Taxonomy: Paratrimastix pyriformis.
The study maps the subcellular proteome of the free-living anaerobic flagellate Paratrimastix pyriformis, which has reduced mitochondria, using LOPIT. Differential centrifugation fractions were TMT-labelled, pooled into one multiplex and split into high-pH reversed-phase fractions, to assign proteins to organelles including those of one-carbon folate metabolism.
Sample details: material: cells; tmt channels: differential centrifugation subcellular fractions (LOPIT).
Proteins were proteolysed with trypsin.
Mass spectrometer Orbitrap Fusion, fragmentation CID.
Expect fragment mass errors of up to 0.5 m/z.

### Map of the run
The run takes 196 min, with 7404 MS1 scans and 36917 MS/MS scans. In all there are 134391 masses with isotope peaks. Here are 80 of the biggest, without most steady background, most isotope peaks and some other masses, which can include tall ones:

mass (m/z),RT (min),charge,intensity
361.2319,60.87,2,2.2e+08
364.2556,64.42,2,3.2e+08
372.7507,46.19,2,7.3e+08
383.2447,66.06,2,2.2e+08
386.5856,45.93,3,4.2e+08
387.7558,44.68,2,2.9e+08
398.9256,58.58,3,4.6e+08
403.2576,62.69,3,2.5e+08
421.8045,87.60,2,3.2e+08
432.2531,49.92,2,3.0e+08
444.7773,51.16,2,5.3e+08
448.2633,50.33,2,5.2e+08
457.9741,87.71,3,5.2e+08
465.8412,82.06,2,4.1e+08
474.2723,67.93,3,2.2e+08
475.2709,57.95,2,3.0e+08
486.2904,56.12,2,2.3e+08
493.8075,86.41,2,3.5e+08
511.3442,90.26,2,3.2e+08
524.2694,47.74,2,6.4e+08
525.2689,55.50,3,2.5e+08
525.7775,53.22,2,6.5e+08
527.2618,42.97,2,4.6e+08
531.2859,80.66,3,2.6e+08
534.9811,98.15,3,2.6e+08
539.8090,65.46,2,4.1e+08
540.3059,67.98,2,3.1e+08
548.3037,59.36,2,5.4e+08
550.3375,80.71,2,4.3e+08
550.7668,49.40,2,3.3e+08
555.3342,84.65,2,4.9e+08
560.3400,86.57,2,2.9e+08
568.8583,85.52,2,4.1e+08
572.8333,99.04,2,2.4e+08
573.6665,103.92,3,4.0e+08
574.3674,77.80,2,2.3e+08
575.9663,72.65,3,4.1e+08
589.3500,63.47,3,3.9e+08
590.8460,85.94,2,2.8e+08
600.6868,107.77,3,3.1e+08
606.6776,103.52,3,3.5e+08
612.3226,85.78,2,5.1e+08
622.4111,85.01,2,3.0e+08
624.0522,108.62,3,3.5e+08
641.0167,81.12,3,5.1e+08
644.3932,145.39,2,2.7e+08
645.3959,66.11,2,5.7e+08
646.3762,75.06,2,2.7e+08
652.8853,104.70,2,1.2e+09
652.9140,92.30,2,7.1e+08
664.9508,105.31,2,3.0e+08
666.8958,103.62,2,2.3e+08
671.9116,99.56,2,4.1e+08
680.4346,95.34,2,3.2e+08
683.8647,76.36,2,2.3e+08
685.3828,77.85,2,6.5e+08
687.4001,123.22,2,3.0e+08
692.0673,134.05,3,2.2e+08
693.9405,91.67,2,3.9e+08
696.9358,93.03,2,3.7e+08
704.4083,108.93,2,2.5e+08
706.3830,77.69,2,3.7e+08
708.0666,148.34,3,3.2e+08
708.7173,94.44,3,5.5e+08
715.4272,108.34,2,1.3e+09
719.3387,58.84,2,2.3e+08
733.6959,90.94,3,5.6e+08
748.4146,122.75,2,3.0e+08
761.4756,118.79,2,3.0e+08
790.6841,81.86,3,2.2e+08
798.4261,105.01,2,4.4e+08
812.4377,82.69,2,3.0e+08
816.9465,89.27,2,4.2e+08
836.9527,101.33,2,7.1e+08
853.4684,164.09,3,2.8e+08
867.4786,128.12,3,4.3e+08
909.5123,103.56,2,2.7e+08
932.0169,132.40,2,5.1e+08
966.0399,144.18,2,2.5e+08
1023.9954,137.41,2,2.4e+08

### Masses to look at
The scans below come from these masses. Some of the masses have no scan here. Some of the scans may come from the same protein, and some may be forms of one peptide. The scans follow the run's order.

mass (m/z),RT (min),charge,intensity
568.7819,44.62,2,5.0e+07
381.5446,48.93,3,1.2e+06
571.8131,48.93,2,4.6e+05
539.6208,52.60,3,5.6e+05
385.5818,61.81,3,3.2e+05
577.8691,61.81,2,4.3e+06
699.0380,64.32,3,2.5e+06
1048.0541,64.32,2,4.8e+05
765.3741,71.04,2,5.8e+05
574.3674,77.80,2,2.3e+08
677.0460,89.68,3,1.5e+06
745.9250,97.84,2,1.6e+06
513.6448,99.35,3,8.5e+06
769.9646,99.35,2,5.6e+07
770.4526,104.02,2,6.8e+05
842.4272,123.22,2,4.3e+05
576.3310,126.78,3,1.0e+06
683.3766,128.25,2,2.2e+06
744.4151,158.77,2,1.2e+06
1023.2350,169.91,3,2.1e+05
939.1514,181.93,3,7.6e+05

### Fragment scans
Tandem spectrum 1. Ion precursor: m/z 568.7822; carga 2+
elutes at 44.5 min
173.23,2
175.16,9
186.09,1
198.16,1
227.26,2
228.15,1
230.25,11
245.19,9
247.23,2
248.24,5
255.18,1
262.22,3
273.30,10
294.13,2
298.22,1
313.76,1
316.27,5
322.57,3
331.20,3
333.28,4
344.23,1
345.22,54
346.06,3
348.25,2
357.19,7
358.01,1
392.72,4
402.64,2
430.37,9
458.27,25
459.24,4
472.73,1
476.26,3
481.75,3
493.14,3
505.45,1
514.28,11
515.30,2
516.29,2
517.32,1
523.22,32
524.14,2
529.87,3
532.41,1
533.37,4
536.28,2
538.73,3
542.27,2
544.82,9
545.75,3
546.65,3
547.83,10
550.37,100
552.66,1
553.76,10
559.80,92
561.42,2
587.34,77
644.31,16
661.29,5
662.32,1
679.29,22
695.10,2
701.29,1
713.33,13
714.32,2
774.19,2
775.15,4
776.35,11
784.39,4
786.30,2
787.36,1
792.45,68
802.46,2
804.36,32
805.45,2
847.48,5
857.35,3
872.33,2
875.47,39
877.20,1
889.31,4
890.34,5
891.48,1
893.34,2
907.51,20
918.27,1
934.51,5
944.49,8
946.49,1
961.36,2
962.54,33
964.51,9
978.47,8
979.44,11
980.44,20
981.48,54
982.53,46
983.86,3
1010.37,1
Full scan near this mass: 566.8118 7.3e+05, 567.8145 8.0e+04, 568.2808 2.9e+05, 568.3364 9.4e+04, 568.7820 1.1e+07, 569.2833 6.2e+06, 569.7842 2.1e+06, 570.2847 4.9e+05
Best match: (+229.16)-DLEGC(+57.02)ASR (0.99)
Protein: Ribosome production factor 1 (PAPYR_6219, A0ABQ8UI52)
Identified fragments: 175.16 is y(1), 245.19 is y(2)-NH3, 262.22 is y(2), 316.27 is y(3)-NH3, 333.28 is y(3), 345.22 is b(1), 430.37 is a(2), 458.27 is b(2), 459.24 is b(2) iso1, 476.26 is y(4)-NH3, 493.14 is y(4), 550.37 is y(5), 559.80 is precursor-H2O++, 587.34 is b(3), 644.31 is b(4), 661.29 is y(6)-H2O, 679.29 is y(6), 786.30 is b(5)-H2O, 787.36 is b(5)-H2O iso1, 792.45 is y(7), 804.36 is b(5), 805.45 is b(5) iso1, 847.48 is a(6), 857.35 is b(6)-H2O, 875.47 is b(6), 934.51 is a(7), 944.49 is b(7)-H2O, 962.54 is b(7)

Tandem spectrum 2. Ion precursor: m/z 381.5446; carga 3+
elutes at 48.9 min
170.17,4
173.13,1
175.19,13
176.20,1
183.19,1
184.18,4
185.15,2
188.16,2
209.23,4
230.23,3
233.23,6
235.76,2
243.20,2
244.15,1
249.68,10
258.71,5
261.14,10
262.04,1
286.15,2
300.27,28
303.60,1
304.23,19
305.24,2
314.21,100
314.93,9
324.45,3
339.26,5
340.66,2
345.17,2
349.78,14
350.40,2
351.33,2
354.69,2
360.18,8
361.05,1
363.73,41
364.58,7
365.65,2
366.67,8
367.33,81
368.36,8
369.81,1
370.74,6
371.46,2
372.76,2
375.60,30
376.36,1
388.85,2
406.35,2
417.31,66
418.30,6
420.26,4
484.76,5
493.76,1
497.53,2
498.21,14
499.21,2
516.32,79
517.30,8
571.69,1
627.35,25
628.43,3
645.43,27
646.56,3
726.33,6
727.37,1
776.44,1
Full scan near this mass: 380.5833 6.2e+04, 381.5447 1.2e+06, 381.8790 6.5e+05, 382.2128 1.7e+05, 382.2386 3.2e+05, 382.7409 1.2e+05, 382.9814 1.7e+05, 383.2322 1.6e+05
Best match: (+229.16)-HMEVLER (0.99)
Protein: Amphiphysin (PAPYR_6733, A0ABQ8UEJ8)
Identified fragments: 175.19 is y(1), 184.18 is b(1)++, 209.23 is y(3)++, 249.68 is b(2)++ or y(4)-H2O++, 258.71 is y(4)++, 304.23 is y(2), 314.21 is b(3)++, 339.26 is a(1), 363.73 is b(4)++, 367.33 is b(1), 368.36 is b(1) iso1, 375.60 is precursor-H2O+++, 417.31 is y(3), 418.30 is y(3) iso1, 420.26 is b(5)++, 484.76 is b(6)++, 498.21 is b(2), 499.21 is b(2) iso1, 516.32 is y(4), 517.30 is y(4) iso1, 627.35 is b(3), 645.43 is y(5), 646.56 is y(5) iso1, 776.44 is y(6)

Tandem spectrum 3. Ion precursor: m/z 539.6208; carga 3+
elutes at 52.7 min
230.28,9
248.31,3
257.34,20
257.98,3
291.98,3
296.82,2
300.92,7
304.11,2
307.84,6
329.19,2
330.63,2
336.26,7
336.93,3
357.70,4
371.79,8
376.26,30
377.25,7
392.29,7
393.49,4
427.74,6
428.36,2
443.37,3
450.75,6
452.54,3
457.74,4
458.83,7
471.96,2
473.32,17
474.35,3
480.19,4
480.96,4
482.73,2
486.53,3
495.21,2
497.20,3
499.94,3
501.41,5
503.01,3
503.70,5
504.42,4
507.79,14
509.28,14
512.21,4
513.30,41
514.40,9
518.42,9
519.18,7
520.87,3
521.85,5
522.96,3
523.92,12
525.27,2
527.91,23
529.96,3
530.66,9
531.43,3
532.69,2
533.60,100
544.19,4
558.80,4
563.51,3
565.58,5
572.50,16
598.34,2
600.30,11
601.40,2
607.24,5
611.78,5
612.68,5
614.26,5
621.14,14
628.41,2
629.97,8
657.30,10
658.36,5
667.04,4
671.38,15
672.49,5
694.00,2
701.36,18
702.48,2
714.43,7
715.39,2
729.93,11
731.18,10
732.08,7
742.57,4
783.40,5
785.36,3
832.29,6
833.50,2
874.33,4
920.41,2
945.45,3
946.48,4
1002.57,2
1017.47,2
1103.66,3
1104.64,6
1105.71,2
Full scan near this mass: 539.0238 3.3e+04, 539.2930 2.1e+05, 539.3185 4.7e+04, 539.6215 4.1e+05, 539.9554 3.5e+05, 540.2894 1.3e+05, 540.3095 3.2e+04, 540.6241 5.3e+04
Best match: (+229.16)-GVDAEMNASHK(+229.16) (0.99)
Protein: Exosome complex uclease (PAPYR_3478, A0ABQ8UMN3)
Identified fragments: 257.34 is y(2)++, 376.26 is y(1), 377.25 is y(1) iso1, 473.32 is a(3), 509.28 is b(8)++, 513.30 is y(2), 514.40 is y(2) iso1, 533.60 is precursor-H2O+++, 558.80 is y(8)++, 600.30 is y(3), 601.40 is y(3) iso1, 621.14 is b(10)++, 657.30 is y(10)-NH3++ or y(10)-H2O++, 671.38 is y(4), 672.49 is y(4) iso1, 701.36 is b(5), 702.48 is b(5) iso1, 785.36 is y(5), 946.48 is b(7), 1017.47 is b(8)

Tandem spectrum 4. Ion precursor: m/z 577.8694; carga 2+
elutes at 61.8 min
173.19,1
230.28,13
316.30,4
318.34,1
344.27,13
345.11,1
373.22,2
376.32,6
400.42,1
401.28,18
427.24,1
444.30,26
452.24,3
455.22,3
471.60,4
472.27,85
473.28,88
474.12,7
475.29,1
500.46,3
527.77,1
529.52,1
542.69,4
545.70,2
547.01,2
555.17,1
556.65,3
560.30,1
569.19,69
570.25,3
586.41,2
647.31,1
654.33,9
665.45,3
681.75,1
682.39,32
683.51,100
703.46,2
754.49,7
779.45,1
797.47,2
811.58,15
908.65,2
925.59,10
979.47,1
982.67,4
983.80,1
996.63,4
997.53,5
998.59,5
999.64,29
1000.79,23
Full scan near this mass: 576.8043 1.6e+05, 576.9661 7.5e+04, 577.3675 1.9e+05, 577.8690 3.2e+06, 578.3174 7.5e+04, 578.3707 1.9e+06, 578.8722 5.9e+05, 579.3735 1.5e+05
Best match: (+229.16)-NGAPLPK(+229.16) (0.99)
Protein: Ribosome production factor 1 (PAPYR_6219, A0ABQ8UI52)
Identified fragments: 316.30 is a(1), 344.27 is b(1), 373.22 is a(2), 376.32 is y(1), 401.28 is b(2), 444.30 is a(3), 455.22 is b(3)-NH3, 472.27 is b(3), 473.28 is y(2), 474.12 is y(2) iso1, 569.19 is precursor-H2O++, 586.41 is y(3), 682.39 is b(5), 683.51 is y(4), 754.49 is y(5), 779.45 is b(6), 811.58 is y(6)

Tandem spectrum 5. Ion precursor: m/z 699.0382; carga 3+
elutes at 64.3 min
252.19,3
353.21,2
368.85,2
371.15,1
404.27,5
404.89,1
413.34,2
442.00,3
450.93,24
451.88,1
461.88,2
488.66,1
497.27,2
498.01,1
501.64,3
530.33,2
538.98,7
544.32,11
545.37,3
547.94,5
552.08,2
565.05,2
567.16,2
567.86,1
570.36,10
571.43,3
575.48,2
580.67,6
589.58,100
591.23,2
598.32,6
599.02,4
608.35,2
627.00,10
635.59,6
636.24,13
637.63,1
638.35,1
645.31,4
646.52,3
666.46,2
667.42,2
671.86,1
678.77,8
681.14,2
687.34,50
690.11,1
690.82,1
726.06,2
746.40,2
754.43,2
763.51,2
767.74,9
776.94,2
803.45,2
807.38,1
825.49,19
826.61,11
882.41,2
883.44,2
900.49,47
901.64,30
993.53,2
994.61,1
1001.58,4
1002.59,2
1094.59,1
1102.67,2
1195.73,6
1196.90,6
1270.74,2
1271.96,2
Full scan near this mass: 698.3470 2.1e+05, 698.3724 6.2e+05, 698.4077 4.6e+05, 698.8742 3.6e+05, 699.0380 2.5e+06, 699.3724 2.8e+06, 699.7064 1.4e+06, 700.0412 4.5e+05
Best match: (+229.16)-TPAAPSAPATTPGTTPSGQR (0.99)
Protein: Uncharacterized protein (PAPYR_3680, A0ABQ8UPR7)
Identified fragments: 450.93 is y(9)++, 538.98 is b(10)-H2O++, 544.32 is y(5), 545.37 is y(5) iso1, 547.94 is b(10)++, 552.08 is y(11)++, 570.36 is b(4), 571.43 is b(4) iso1, 589.58 is b(11)-H2O++, 598.32 is b(11)++, 627.00 is y(13)-H2O++, 636.24 is y(13)++, 645.31 is y(6), 667.42 is b(5), 767.74 is b(15)-H2O++, 803.45 is y(8), 825.49 is b(7), 826.61 is b(7) iso1, 900.49 is y(9), 901.64 is y(9) iso1, 993.53 is b(9), 994.61 is b(9) iso1, 1001.58 is y(10), 1002.59 is y(10) iso1, 1094.59 is b(10), 1195.73 is b(11)

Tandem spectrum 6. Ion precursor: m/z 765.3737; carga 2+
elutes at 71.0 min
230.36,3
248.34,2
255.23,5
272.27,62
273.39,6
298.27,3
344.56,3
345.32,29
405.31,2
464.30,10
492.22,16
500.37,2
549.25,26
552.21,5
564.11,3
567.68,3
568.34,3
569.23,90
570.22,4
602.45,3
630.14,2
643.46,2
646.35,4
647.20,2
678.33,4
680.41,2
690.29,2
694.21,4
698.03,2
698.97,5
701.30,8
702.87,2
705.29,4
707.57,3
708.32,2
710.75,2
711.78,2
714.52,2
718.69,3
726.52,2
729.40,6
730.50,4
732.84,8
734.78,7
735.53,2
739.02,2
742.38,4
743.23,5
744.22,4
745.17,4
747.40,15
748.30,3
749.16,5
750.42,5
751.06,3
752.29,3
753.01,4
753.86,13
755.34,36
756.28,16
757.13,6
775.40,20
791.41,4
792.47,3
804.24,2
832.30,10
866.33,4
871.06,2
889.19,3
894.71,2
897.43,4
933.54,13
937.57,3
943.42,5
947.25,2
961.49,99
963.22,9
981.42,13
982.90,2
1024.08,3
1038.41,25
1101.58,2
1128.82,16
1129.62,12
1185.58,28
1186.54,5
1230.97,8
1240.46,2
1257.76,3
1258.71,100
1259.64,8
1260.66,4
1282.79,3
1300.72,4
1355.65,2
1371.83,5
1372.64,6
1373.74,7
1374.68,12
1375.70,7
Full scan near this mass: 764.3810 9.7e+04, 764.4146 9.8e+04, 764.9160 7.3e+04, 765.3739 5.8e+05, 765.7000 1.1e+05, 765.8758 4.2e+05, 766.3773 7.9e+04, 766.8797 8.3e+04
Best match: (+229.16)-DFGPEGEPAEPR (0.99)
Protein: Amphiphysin (PAPYR_6733, A0ABQ8UEJ8)
Identified fragments: 255.23 is y(2)-NH3, 272.27 is y(2), 345.32 is b(1), 464.30 is a(2), 492.22 is b(2), 549.25 is b(3), 552.21 is y(5)-NH3, 569.23 is y(5), 570.22 is y(5) iso1, 646.35 is b(4), 647.20 is b(4) iso1, 680.41 is y(6)-H2O, 747.40 is a(5), 755.34 is y(7), 775.40 is b(5), 832.30 is b(6), 866.33 is y(8)-H2O, 933.54 is a(7), 943.42 is b(7)-H2O, 961.49 is b(7), 981.42 is y(9), 1038.41 is y(10), 1101.58 is a(9), 1185.58 is y(11), 1186.54 is y(11) iso1, 1258.71 is b(10), 1259.64 is b(10) iso1, 1355.65 is b(11)

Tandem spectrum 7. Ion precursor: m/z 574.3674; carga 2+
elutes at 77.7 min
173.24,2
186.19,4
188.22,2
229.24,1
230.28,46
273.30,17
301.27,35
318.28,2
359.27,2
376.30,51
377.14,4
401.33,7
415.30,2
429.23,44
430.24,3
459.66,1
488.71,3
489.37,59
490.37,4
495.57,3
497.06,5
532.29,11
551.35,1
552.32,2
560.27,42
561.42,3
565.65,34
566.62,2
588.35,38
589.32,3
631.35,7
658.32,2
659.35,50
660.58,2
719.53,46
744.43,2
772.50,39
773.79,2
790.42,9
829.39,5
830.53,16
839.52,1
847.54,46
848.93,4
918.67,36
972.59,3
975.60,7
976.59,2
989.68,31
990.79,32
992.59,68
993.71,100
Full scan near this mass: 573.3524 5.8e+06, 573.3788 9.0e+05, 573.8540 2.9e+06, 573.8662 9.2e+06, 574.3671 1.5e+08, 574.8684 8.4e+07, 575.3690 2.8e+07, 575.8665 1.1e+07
Best match: no confident match

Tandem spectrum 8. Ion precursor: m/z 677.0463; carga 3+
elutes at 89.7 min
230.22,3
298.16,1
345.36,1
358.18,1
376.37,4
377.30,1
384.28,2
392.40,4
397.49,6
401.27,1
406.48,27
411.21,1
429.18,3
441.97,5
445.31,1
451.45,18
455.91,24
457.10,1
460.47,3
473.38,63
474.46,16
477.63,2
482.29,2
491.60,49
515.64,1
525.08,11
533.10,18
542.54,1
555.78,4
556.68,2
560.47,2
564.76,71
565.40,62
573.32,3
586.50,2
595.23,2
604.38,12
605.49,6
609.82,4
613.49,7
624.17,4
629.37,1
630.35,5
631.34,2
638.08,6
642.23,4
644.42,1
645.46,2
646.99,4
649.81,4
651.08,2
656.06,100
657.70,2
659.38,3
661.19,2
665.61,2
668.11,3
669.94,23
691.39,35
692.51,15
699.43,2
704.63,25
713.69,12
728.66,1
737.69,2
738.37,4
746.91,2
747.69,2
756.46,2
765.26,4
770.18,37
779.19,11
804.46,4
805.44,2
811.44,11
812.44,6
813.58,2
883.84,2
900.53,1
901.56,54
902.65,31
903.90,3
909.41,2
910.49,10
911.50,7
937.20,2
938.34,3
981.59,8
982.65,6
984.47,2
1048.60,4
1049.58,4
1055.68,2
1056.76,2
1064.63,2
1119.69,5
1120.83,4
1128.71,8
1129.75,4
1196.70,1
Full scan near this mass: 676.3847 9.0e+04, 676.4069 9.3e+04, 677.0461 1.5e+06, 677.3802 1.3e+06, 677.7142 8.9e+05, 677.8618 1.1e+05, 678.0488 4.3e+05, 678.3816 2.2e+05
Best match: (+229.16)-TEITHVAM(+15.99)PISMPK(+229.16) (0.99)
Protein: Ribosome production factor 1 (PAPYR_6219, A0ABQ8UI52)
Identified fragments: 376.37 is y(1), 377.30 is y(1) iso1, 406.48 is b(5)++, 451.45 is y(6)++, 455.91 is b(6)++, 473.38 is y(2), 474.46 is y(2) iso1, 491.60 is b(7)++, 525.08 is y(7)++, 560.47 is y(8)++, 564.76 is b(8)++, 573.32 is b(3), 604.38 is y(3), 605.49 is y(3) iso1, 609.82 is y(9)++, 613.49 is b(9)++, 669.94 is b(10)++, 691.39 is y(4), 692.51 is y(4) iso1, 704.63 is b(11)-H2O++, 713.69 is b(11)++, 770.18 is b(12)-H2O++, 779.19 is b(12)++, 804.46 is y(5), 805.44 is y(5) iso1, 811.44 is b(5), 812.44 is b(5) iso1, 901.56 is y(6), 902.65 is y(6) iso1, 910.49 is b(6), 911.50 is b(6) iso1, 981.59 is b(7), 982.65 is b(7) iso1, 1048.60 is y(7), 1049.58 is y(7) iso1, 1119.69 is y(8), 1120.83 is y(8) iso1, 1128.71 is b(8), 1129.75 is b(8) iso1

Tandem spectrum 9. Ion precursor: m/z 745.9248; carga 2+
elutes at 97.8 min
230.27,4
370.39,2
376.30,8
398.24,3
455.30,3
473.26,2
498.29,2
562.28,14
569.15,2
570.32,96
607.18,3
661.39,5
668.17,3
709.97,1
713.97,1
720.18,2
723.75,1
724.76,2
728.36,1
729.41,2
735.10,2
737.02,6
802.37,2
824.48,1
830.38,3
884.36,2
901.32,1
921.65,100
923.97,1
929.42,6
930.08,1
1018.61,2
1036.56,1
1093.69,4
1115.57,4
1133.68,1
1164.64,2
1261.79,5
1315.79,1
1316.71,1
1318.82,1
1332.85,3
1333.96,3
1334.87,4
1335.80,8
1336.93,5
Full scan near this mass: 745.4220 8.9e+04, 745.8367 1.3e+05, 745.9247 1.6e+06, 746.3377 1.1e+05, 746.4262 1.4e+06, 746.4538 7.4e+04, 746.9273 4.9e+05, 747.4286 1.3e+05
Best match: (+229.16)-PAGDPYVWK(+229.16) (0.99)
Protein: Coatomer subunit delta (CopD) (PAPYR_2527, A0ABQ8UPI1)
Identified fragments: 376.30 is y(1), 398.24 is b(2), 455.30 is b(3), 562.28 is y(2), 570.32 is b(4), 661.39 is y(3), 737.02 is precursor-H2O++, 830.38 is b(6), 921.65 is y(5), 929.42 is b(7), 1093.69 is y(7), 1115.57 is b(8)

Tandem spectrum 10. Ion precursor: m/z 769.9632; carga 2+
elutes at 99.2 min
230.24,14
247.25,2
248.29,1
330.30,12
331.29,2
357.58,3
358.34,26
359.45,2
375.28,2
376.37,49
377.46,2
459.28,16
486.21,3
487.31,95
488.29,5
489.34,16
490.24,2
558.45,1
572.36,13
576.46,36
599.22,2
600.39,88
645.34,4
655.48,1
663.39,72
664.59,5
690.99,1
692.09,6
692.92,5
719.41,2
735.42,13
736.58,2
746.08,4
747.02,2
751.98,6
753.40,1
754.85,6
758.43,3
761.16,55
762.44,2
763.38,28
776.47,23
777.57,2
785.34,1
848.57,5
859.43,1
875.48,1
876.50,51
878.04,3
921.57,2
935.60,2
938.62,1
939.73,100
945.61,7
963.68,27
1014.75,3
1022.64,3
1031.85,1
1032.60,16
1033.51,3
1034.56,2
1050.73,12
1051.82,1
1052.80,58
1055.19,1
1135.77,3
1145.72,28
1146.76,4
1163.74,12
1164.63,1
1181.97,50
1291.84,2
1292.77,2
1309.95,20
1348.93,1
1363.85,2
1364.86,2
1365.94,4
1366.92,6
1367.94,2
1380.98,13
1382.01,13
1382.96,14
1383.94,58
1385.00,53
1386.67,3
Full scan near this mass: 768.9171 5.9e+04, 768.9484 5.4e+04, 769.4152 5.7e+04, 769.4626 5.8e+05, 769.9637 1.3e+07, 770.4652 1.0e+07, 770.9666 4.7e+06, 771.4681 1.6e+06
Best match: (+229.16)-QEIYLSSIK(+229.16) (0.99)
Protein: Ribosome production factor 1 (PAPYR_6219, A0ABQ8UI52)
Identified fragments: 330.30 is a(1), 358.34 is b(1), 376.37 is y(1), 377.46 is y(1) iso1, 459.28 is a(2), 487.31 is b(2), 488.29 is b(2) iso1, 489.34 is y(2), 490.24 is y(2) iso1, 572.36 is a(3), 576.46 is y(3), 600.39 is b(3), 645.34 is y(4)-H2O, 663.39 is y(4), 664.59 is y(4) iso1, 735.42 is a(4), 758.43 is y(5)-H2O, 761.16 is precursor-H2O++, 763.38 is b(4), 776.47 is y(5), 777.57 is y(5) iso1, 848.57 is a(5), 876.50 is b(5), 921.57 is y(6)-H2O, 939.73 is y(6), 945.61 is b(6)-H2O, 963.68 is b(6), 1022.64 is a(7), 1032.60 is b(7)-H2O, 1050.73 is b(7), 1051.82 is b(7) iso1, 1052.80 is y(7), 1135.77 is a(8), 1145.72 is b(8)-H2O, 1163.74 is b(8), 1181.97 is y(8)

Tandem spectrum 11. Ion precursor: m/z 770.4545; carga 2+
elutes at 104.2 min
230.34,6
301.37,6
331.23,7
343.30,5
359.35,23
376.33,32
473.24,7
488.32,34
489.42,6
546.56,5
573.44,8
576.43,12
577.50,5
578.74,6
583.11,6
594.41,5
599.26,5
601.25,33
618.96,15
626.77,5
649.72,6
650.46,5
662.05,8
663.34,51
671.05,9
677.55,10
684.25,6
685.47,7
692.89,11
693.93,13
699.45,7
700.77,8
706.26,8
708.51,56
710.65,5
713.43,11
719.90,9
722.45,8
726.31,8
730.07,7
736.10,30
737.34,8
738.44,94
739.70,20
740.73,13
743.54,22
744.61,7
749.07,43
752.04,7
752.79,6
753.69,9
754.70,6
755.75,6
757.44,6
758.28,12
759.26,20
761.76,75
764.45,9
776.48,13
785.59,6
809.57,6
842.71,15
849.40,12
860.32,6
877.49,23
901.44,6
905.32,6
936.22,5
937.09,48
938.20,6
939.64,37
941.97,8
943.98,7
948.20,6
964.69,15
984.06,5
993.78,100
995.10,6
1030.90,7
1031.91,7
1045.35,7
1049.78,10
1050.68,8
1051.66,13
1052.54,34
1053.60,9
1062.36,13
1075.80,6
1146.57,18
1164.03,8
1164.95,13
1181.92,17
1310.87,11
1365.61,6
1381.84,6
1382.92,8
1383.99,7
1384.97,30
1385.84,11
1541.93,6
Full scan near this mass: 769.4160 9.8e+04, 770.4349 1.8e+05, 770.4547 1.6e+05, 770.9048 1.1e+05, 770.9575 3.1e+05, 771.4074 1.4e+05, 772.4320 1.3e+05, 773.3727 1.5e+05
Relative to scan 10, this peptide measures about 0.98 Da heavier. The peaks in common include that scan's y(1), y(3), y(4), y(5), y(6), y(7) and y(8).
Best match: (+229.16)-Q(+0.98)EIYLSSIK(+229.16) (0.99)
Protein: Ribosome production factor 1 (PAPYR_6219, A0ABQ8UI52)
Identified fragments: 331.23 is a(1), 359.35 is b(1), 376.33 is y(1), 488.32 is b(2), 573.44 is a(3), 576.43 is y(3), 577.50 is y(3) iso1, 601.25 is b(3), 663.34 is y(4), 761.76 is precursor-H2O++, 764.45 is b(4), 776.48 is y(5), 877.49 is b(5), 939.64 is y(6), 964.69 is b(6), 1051.66 is b(7), 1052.54 is y(7), 1053.60 is y(7) iso1, 1146.57 is b(8)-H2O, 1181.92 is y(8)

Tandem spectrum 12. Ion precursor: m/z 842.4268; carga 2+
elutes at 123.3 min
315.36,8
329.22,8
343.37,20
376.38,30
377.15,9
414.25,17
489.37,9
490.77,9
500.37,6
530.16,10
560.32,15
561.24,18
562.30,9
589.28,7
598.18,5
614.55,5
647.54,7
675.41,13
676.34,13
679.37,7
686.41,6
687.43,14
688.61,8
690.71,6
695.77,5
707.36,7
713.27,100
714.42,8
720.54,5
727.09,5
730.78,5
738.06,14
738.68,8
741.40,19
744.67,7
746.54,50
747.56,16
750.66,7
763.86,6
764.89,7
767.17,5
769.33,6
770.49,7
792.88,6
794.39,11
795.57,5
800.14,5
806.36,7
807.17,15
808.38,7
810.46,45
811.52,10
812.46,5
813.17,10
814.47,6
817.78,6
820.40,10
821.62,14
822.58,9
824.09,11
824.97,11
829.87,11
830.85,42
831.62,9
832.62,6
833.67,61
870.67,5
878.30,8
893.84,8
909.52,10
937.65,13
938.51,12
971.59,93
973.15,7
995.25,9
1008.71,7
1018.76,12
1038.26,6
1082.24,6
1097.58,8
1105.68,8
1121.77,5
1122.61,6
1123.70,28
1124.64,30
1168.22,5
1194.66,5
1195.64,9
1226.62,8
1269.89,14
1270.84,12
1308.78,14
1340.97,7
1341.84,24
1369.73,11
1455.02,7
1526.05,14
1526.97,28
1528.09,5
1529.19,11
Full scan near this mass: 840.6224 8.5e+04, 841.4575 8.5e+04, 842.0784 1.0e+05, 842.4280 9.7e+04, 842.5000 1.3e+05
Best match: not identified

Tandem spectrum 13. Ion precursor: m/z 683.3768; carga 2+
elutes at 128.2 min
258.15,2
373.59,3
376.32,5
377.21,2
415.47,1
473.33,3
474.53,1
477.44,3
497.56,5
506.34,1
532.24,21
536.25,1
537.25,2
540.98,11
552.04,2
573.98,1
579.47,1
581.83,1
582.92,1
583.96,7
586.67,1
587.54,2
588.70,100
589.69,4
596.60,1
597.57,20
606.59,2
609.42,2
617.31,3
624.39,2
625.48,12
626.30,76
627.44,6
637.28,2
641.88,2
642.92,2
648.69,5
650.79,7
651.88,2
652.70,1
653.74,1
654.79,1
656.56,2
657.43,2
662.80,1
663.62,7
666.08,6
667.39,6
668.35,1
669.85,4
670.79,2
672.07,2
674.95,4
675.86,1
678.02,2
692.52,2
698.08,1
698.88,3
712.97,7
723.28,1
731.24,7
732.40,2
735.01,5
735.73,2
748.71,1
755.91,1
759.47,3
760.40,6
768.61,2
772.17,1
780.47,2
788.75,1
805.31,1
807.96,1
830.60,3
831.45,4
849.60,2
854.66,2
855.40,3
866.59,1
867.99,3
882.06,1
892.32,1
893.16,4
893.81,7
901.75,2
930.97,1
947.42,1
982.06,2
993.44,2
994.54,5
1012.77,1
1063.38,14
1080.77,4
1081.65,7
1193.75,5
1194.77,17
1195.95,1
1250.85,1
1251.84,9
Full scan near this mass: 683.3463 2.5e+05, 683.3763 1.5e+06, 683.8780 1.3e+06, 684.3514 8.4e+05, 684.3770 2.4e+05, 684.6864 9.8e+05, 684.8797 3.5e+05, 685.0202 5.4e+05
Best match: (+229.16)-ALTTDVYSIGP (0.90)
Protein: Coatomer subunit delta (CopD) (PAPYR_2527, A0ABQ8UPI1)
Identified fragments: 617.31 is y(6)-H2O, 731.24 is b(5), 830.60 is b(6), 993.44 is b(7), 1080.77 is b(8), 1193.75 is b(9)

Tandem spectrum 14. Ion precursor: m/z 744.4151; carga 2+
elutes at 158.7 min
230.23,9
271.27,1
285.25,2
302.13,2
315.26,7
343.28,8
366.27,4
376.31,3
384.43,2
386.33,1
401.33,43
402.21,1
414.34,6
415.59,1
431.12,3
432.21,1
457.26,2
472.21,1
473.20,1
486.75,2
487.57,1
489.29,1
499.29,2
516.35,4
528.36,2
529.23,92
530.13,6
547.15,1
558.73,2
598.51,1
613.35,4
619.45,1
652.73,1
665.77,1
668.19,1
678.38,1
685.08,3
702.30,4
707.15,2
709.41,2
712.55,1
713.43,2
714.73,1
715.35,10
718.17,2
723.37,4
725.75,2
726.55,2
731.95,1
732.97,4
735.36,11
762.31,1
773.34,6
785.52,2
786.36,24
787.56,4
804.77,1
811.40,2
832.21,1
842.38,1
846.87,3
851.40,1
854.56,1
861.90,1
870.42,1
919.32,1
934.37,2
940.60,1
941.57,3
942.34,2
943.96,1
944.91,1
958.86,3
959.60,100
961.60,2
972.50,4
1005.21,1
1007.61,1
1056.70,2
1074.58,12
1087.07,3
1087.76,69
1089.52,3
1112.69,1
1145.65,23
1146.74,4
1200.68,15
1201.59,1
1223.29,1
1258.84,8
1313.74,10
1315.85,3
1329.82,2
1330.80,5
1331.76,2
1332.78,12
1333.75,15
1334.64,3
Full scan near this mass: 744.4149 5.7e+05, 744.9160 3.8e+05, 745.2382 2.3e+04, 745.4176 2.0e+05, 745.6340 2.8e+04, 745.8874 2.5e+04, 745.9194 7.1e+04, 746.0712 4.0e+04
Best match: (+229.16)-LADWAWDLIR (0.99)
Protein: Ribosome production factor 1 (PAPYR_6219, A0ABQ8UI52)
Identified fragments: 315.26 is a(1), 343.28 is b(1), 401.33 is y(3), 402.21 is y(3) iso1, 414.34 is b(2), 516.35 is y(4), 529.23 is b(3), 530.13 is b(3) iso1, 702.30 is y(5), 715.35 is b(4), 735.36 is precursor-H2O++, 773.34 is y(6), 786.36 is b(5), 941.57 is y(7)-H2O, 959.60 is y(7), 972.50 is b(6), 1074.58 is y(8), 1087.76 is b(7), 1145.65 is y(9), 1146.74 is y(9) iso1, 1200.68 is b(8), 1201.59 is b(8) iso1, 1313.74 is b(9)

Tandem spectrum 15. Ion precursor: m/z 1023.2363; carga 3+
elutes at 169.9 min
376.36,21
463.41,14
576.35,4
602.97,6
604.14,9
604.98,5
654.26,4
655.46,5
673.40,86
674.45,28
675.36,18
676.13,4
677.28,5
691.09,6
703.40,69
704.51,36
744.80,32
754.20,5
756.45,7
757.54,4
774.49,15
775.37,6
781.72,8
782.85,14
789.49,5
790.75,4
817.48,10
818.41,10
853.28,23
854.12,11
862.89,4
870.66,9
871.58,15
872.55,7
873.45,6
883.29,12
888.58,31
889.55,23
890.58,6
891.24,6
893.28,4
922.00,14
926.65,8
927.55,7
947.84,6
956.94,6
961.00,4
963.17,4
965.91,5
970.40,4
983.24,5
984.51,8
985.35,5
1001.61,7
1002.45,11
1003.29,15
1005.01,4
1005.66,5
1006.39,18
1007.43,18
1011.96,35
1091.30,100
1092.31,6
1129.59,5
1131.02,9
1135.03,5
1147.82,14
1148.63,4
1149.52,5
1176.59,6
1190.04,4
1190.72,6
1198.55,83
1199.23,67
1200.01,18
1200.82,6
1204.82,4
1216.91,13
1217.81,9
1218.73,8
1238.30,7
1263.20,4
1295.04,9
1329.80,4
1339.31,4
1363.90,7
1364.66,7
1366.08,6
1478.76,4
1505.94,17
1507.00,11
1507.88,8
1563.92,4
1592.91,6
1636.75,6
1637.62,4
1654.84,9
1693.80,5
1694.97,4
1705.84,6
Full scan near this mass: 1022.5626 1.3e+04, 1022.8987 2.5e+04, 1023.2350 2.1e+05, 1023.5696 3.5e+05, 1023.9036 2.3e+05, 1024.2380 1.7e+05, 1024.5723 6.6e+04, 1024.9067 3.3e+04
Best match: (+229.16)-NIFVPFQESTIGAAFSQLNTPLSK(+229.16) (0.99)
Protein: Ras-related protein Rab-5A (PAPYR_4052, A0ABQ8UTA4)
Identified fragments: 376.36 is y(1), 463.41 is y(2), 655.46 is y(4)-H2O, 673.40 is y(4), 674.45 is y(4) iso1, 703.40 is b(4), 704.51 is b(4) iso1, 756.45 is y(5)-H2O, 774.49 is y(5), 775.37 is y(5) iso1, 817.48 is b(13)++, 853.28 is b(14)++, 870.66 is y(6)-H2O, 871.58 is y(6)-NH3, 872.55 is y(6)-NH3 iso1, 888.58 is y(6), 926.65 is b(15)++, 984.51 is y(7)-NH3, 985.35 is y(7)-NH3 iso1, 1001.61 is y(7), 1129.59 is y(8), 1147.82 is b(19)++, 1198.55 is b(20)++, 1204.82 is b(8), 1216.91 is y(9), 1217.81 is y(9) iso1, 1363.90 is y(10), 1505.94 is y(12) or b(11)

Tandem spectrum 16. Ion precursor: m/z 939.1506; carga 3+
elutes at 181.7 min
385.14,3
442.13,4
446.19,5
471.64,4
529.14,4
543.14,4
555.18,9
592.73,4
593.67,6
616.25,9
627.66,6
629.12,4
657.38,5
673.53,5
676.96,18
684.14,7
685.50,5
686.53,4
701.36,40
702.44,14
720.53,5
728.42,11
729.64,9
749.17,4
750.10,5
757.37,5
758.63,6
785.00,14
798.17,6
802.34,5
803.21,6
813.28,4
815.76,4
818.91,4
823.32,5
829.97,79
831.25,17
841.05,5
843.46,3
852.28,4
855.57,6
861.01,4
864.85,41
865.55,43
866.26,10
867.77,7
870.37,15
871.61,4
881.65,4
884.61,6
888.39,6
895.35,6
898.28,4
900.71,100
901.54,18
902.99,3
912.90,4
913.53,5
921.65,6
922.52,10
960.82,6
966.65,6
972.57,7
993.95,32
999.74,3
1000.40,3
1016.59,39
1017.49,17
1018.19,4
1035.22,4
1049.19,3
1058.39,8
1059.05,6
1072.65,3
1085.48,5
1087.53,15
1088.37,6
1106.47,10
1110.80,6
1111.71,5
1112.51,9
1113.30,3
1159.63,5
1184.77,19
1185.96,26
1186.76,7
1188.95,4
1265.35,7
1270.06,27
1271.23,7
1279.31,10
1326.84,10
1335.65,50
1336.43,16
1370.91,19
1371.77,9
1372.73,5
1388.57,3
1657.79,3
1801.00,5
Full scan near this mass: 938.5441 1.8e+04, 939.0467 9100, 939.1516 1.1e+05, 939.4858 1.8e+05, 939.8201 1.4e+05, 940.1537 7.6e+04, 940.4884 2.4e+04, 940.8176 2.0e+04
Best match: (+229.16)-LQGEAPFLVSVSEAAAGEEPASWIQ (0.99)
Protein: Ribosome production factor 1 (PAPYR_6219, A0ABQ8UI52)
Identified fragments: 446.19 is y(3), 657.38 is b(4), 701.36 is y(6), 702.44 is y(6) iso1, 728.42 is b(5), 785.00 is b(13)-H2O++, 864.85 is b(15)++, 900.71 is b(16)++, 972.57 is b(7), 993.95 is b(18)++, 1016.59 is y(9), 1017.49 is y(9) iso1, 1058.39 is b(19)++, 1087.53 is y(10), 1088.37 is y(10) iso1, 1106.47 is b(20)++, 1184.77 is b(9), 1185.96 is b(22)++, 1270.06 is b(23)-H2O++ or b(23)-NH3++, 1335.65 is b(24)++, 1370.91 is b(11), 1371.77 is b(11) iso1, 1657.79 is b(14)

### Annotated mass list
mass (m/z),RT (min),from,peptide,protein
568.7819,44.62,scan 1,(+229.16)-DLEGC(+57.02)ASR,Ribosome production factor 1 (A0ABQ8UI52)
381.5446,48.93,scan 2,(+229.16)-HMEVLER,Amphiphysin (A0ABQ8UEJ8)
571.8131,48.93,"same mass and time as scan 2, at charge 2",(+229.16)-HMEVLER,Amphiphysin (A0ABQ8UEJ8)
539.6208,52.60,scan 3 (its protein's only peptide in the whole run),(+229.16)-GVDAEMNASHK(+229.16),Exosome complex uclease (A0ABQ8UMN3) (rests on one peptide)
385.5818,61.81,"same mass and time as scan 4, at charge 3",(+229.16)-NGAPLPK(+229.16),Ribosome production factor 1 (A0ABQ8UI52)
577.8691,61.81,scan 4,(+229.16)-NGAPLPK(+229.16),Ribosome production factor 1 (A0ABQ8UI52)
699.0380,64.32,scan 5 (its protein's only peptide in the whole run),(+229.16)-TPAAPSAPATTPGTTPSGQR,Uncharacterized protein (A0ABQ8UPR7) (rests on one peptide)
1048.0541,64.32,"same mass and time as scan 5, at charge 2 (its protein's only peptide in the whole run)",(+229.16)-TPAAPSAPATTPGTTPSGQR,Uncharacterized protein (A0ABQ8UPR7) (rests on one peptide)
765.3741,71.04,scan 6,(+229.16)-DFGPEGEPAEPR,Amphiphysin (A0ABQ8UEJ8)
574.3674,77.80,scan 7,not assigned,-
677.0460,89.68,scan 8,(+229.16)-TEITHVAM(+15.99)PISMPK(+229.16),Ribosome production factor 1 (A0ABQ8UI52)
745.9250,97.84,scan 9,(+229.16)-PAGDPYVWK(+229.16),Coatomer subunit delta (CopD) (A0ABQ8UPI1)
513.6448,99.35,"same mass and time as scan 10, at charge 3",(+229.16)-QEIYLSSIK(+229.16),Ribosome production factor 1 (A0ABQ8UI52)
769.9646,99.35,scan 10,(+229.16)-QEIYLSSIK(+229.16),Ribosome production factor 1 (A0ABQ8UI52)
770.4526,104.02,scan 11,(+229.16)-Q(+0.98)EIYLSSIK(+229.16),Ribosome production factor 1 (A0ABQ8UI52)
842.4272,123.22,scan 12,not assigned,-
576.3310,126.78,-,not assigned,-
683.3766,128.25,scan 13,(+229.16)-ALTTDVYSIGP,Coatomer subunit delta (CopD) (A0ABQ8UPI1)
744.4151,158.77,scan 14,(+229.16)-LADWAWDLIR,Ribosome production factor 1 (A0ABQ8UI52)
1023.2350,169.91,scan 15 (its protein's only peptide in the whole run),(+229.16)-NIFVPFQESTIGAAFSQLNTPLSK(+229.16),Ras-related protein Rab-5A (A0ABQ8UTA4) (rests on one peptide)
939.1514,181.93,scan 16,(+229.16)-LQGEAPFLVSVSEAAAGEEPASWIQ,Ribosome production factor 1 (A0ABQ8UI52)

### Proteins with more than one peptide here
- Scans 1, 4, 8, 10, 11, 14 and 16: 6 peptides of Ribosome production factor 1 (PAPYR_6219, A0ABQ8UI52). These scans cover residues 1314-1343 and 1439-1481 of its 1488 residues.
- Scans 2 and 6: 2 peptides of Amphiphysin (PAPYR_6733, A0ABQ8UEJ8). These scans cover residues 35-41 and 321-332 of its 738 residues.
- Scans 9 and 13: 2 peptides of Coatomer subunit delta (CopD) (PAPYR_2527, A0ABQ8UPI1). These scans cover residues 141-149 and 280-290 of its 290 residues.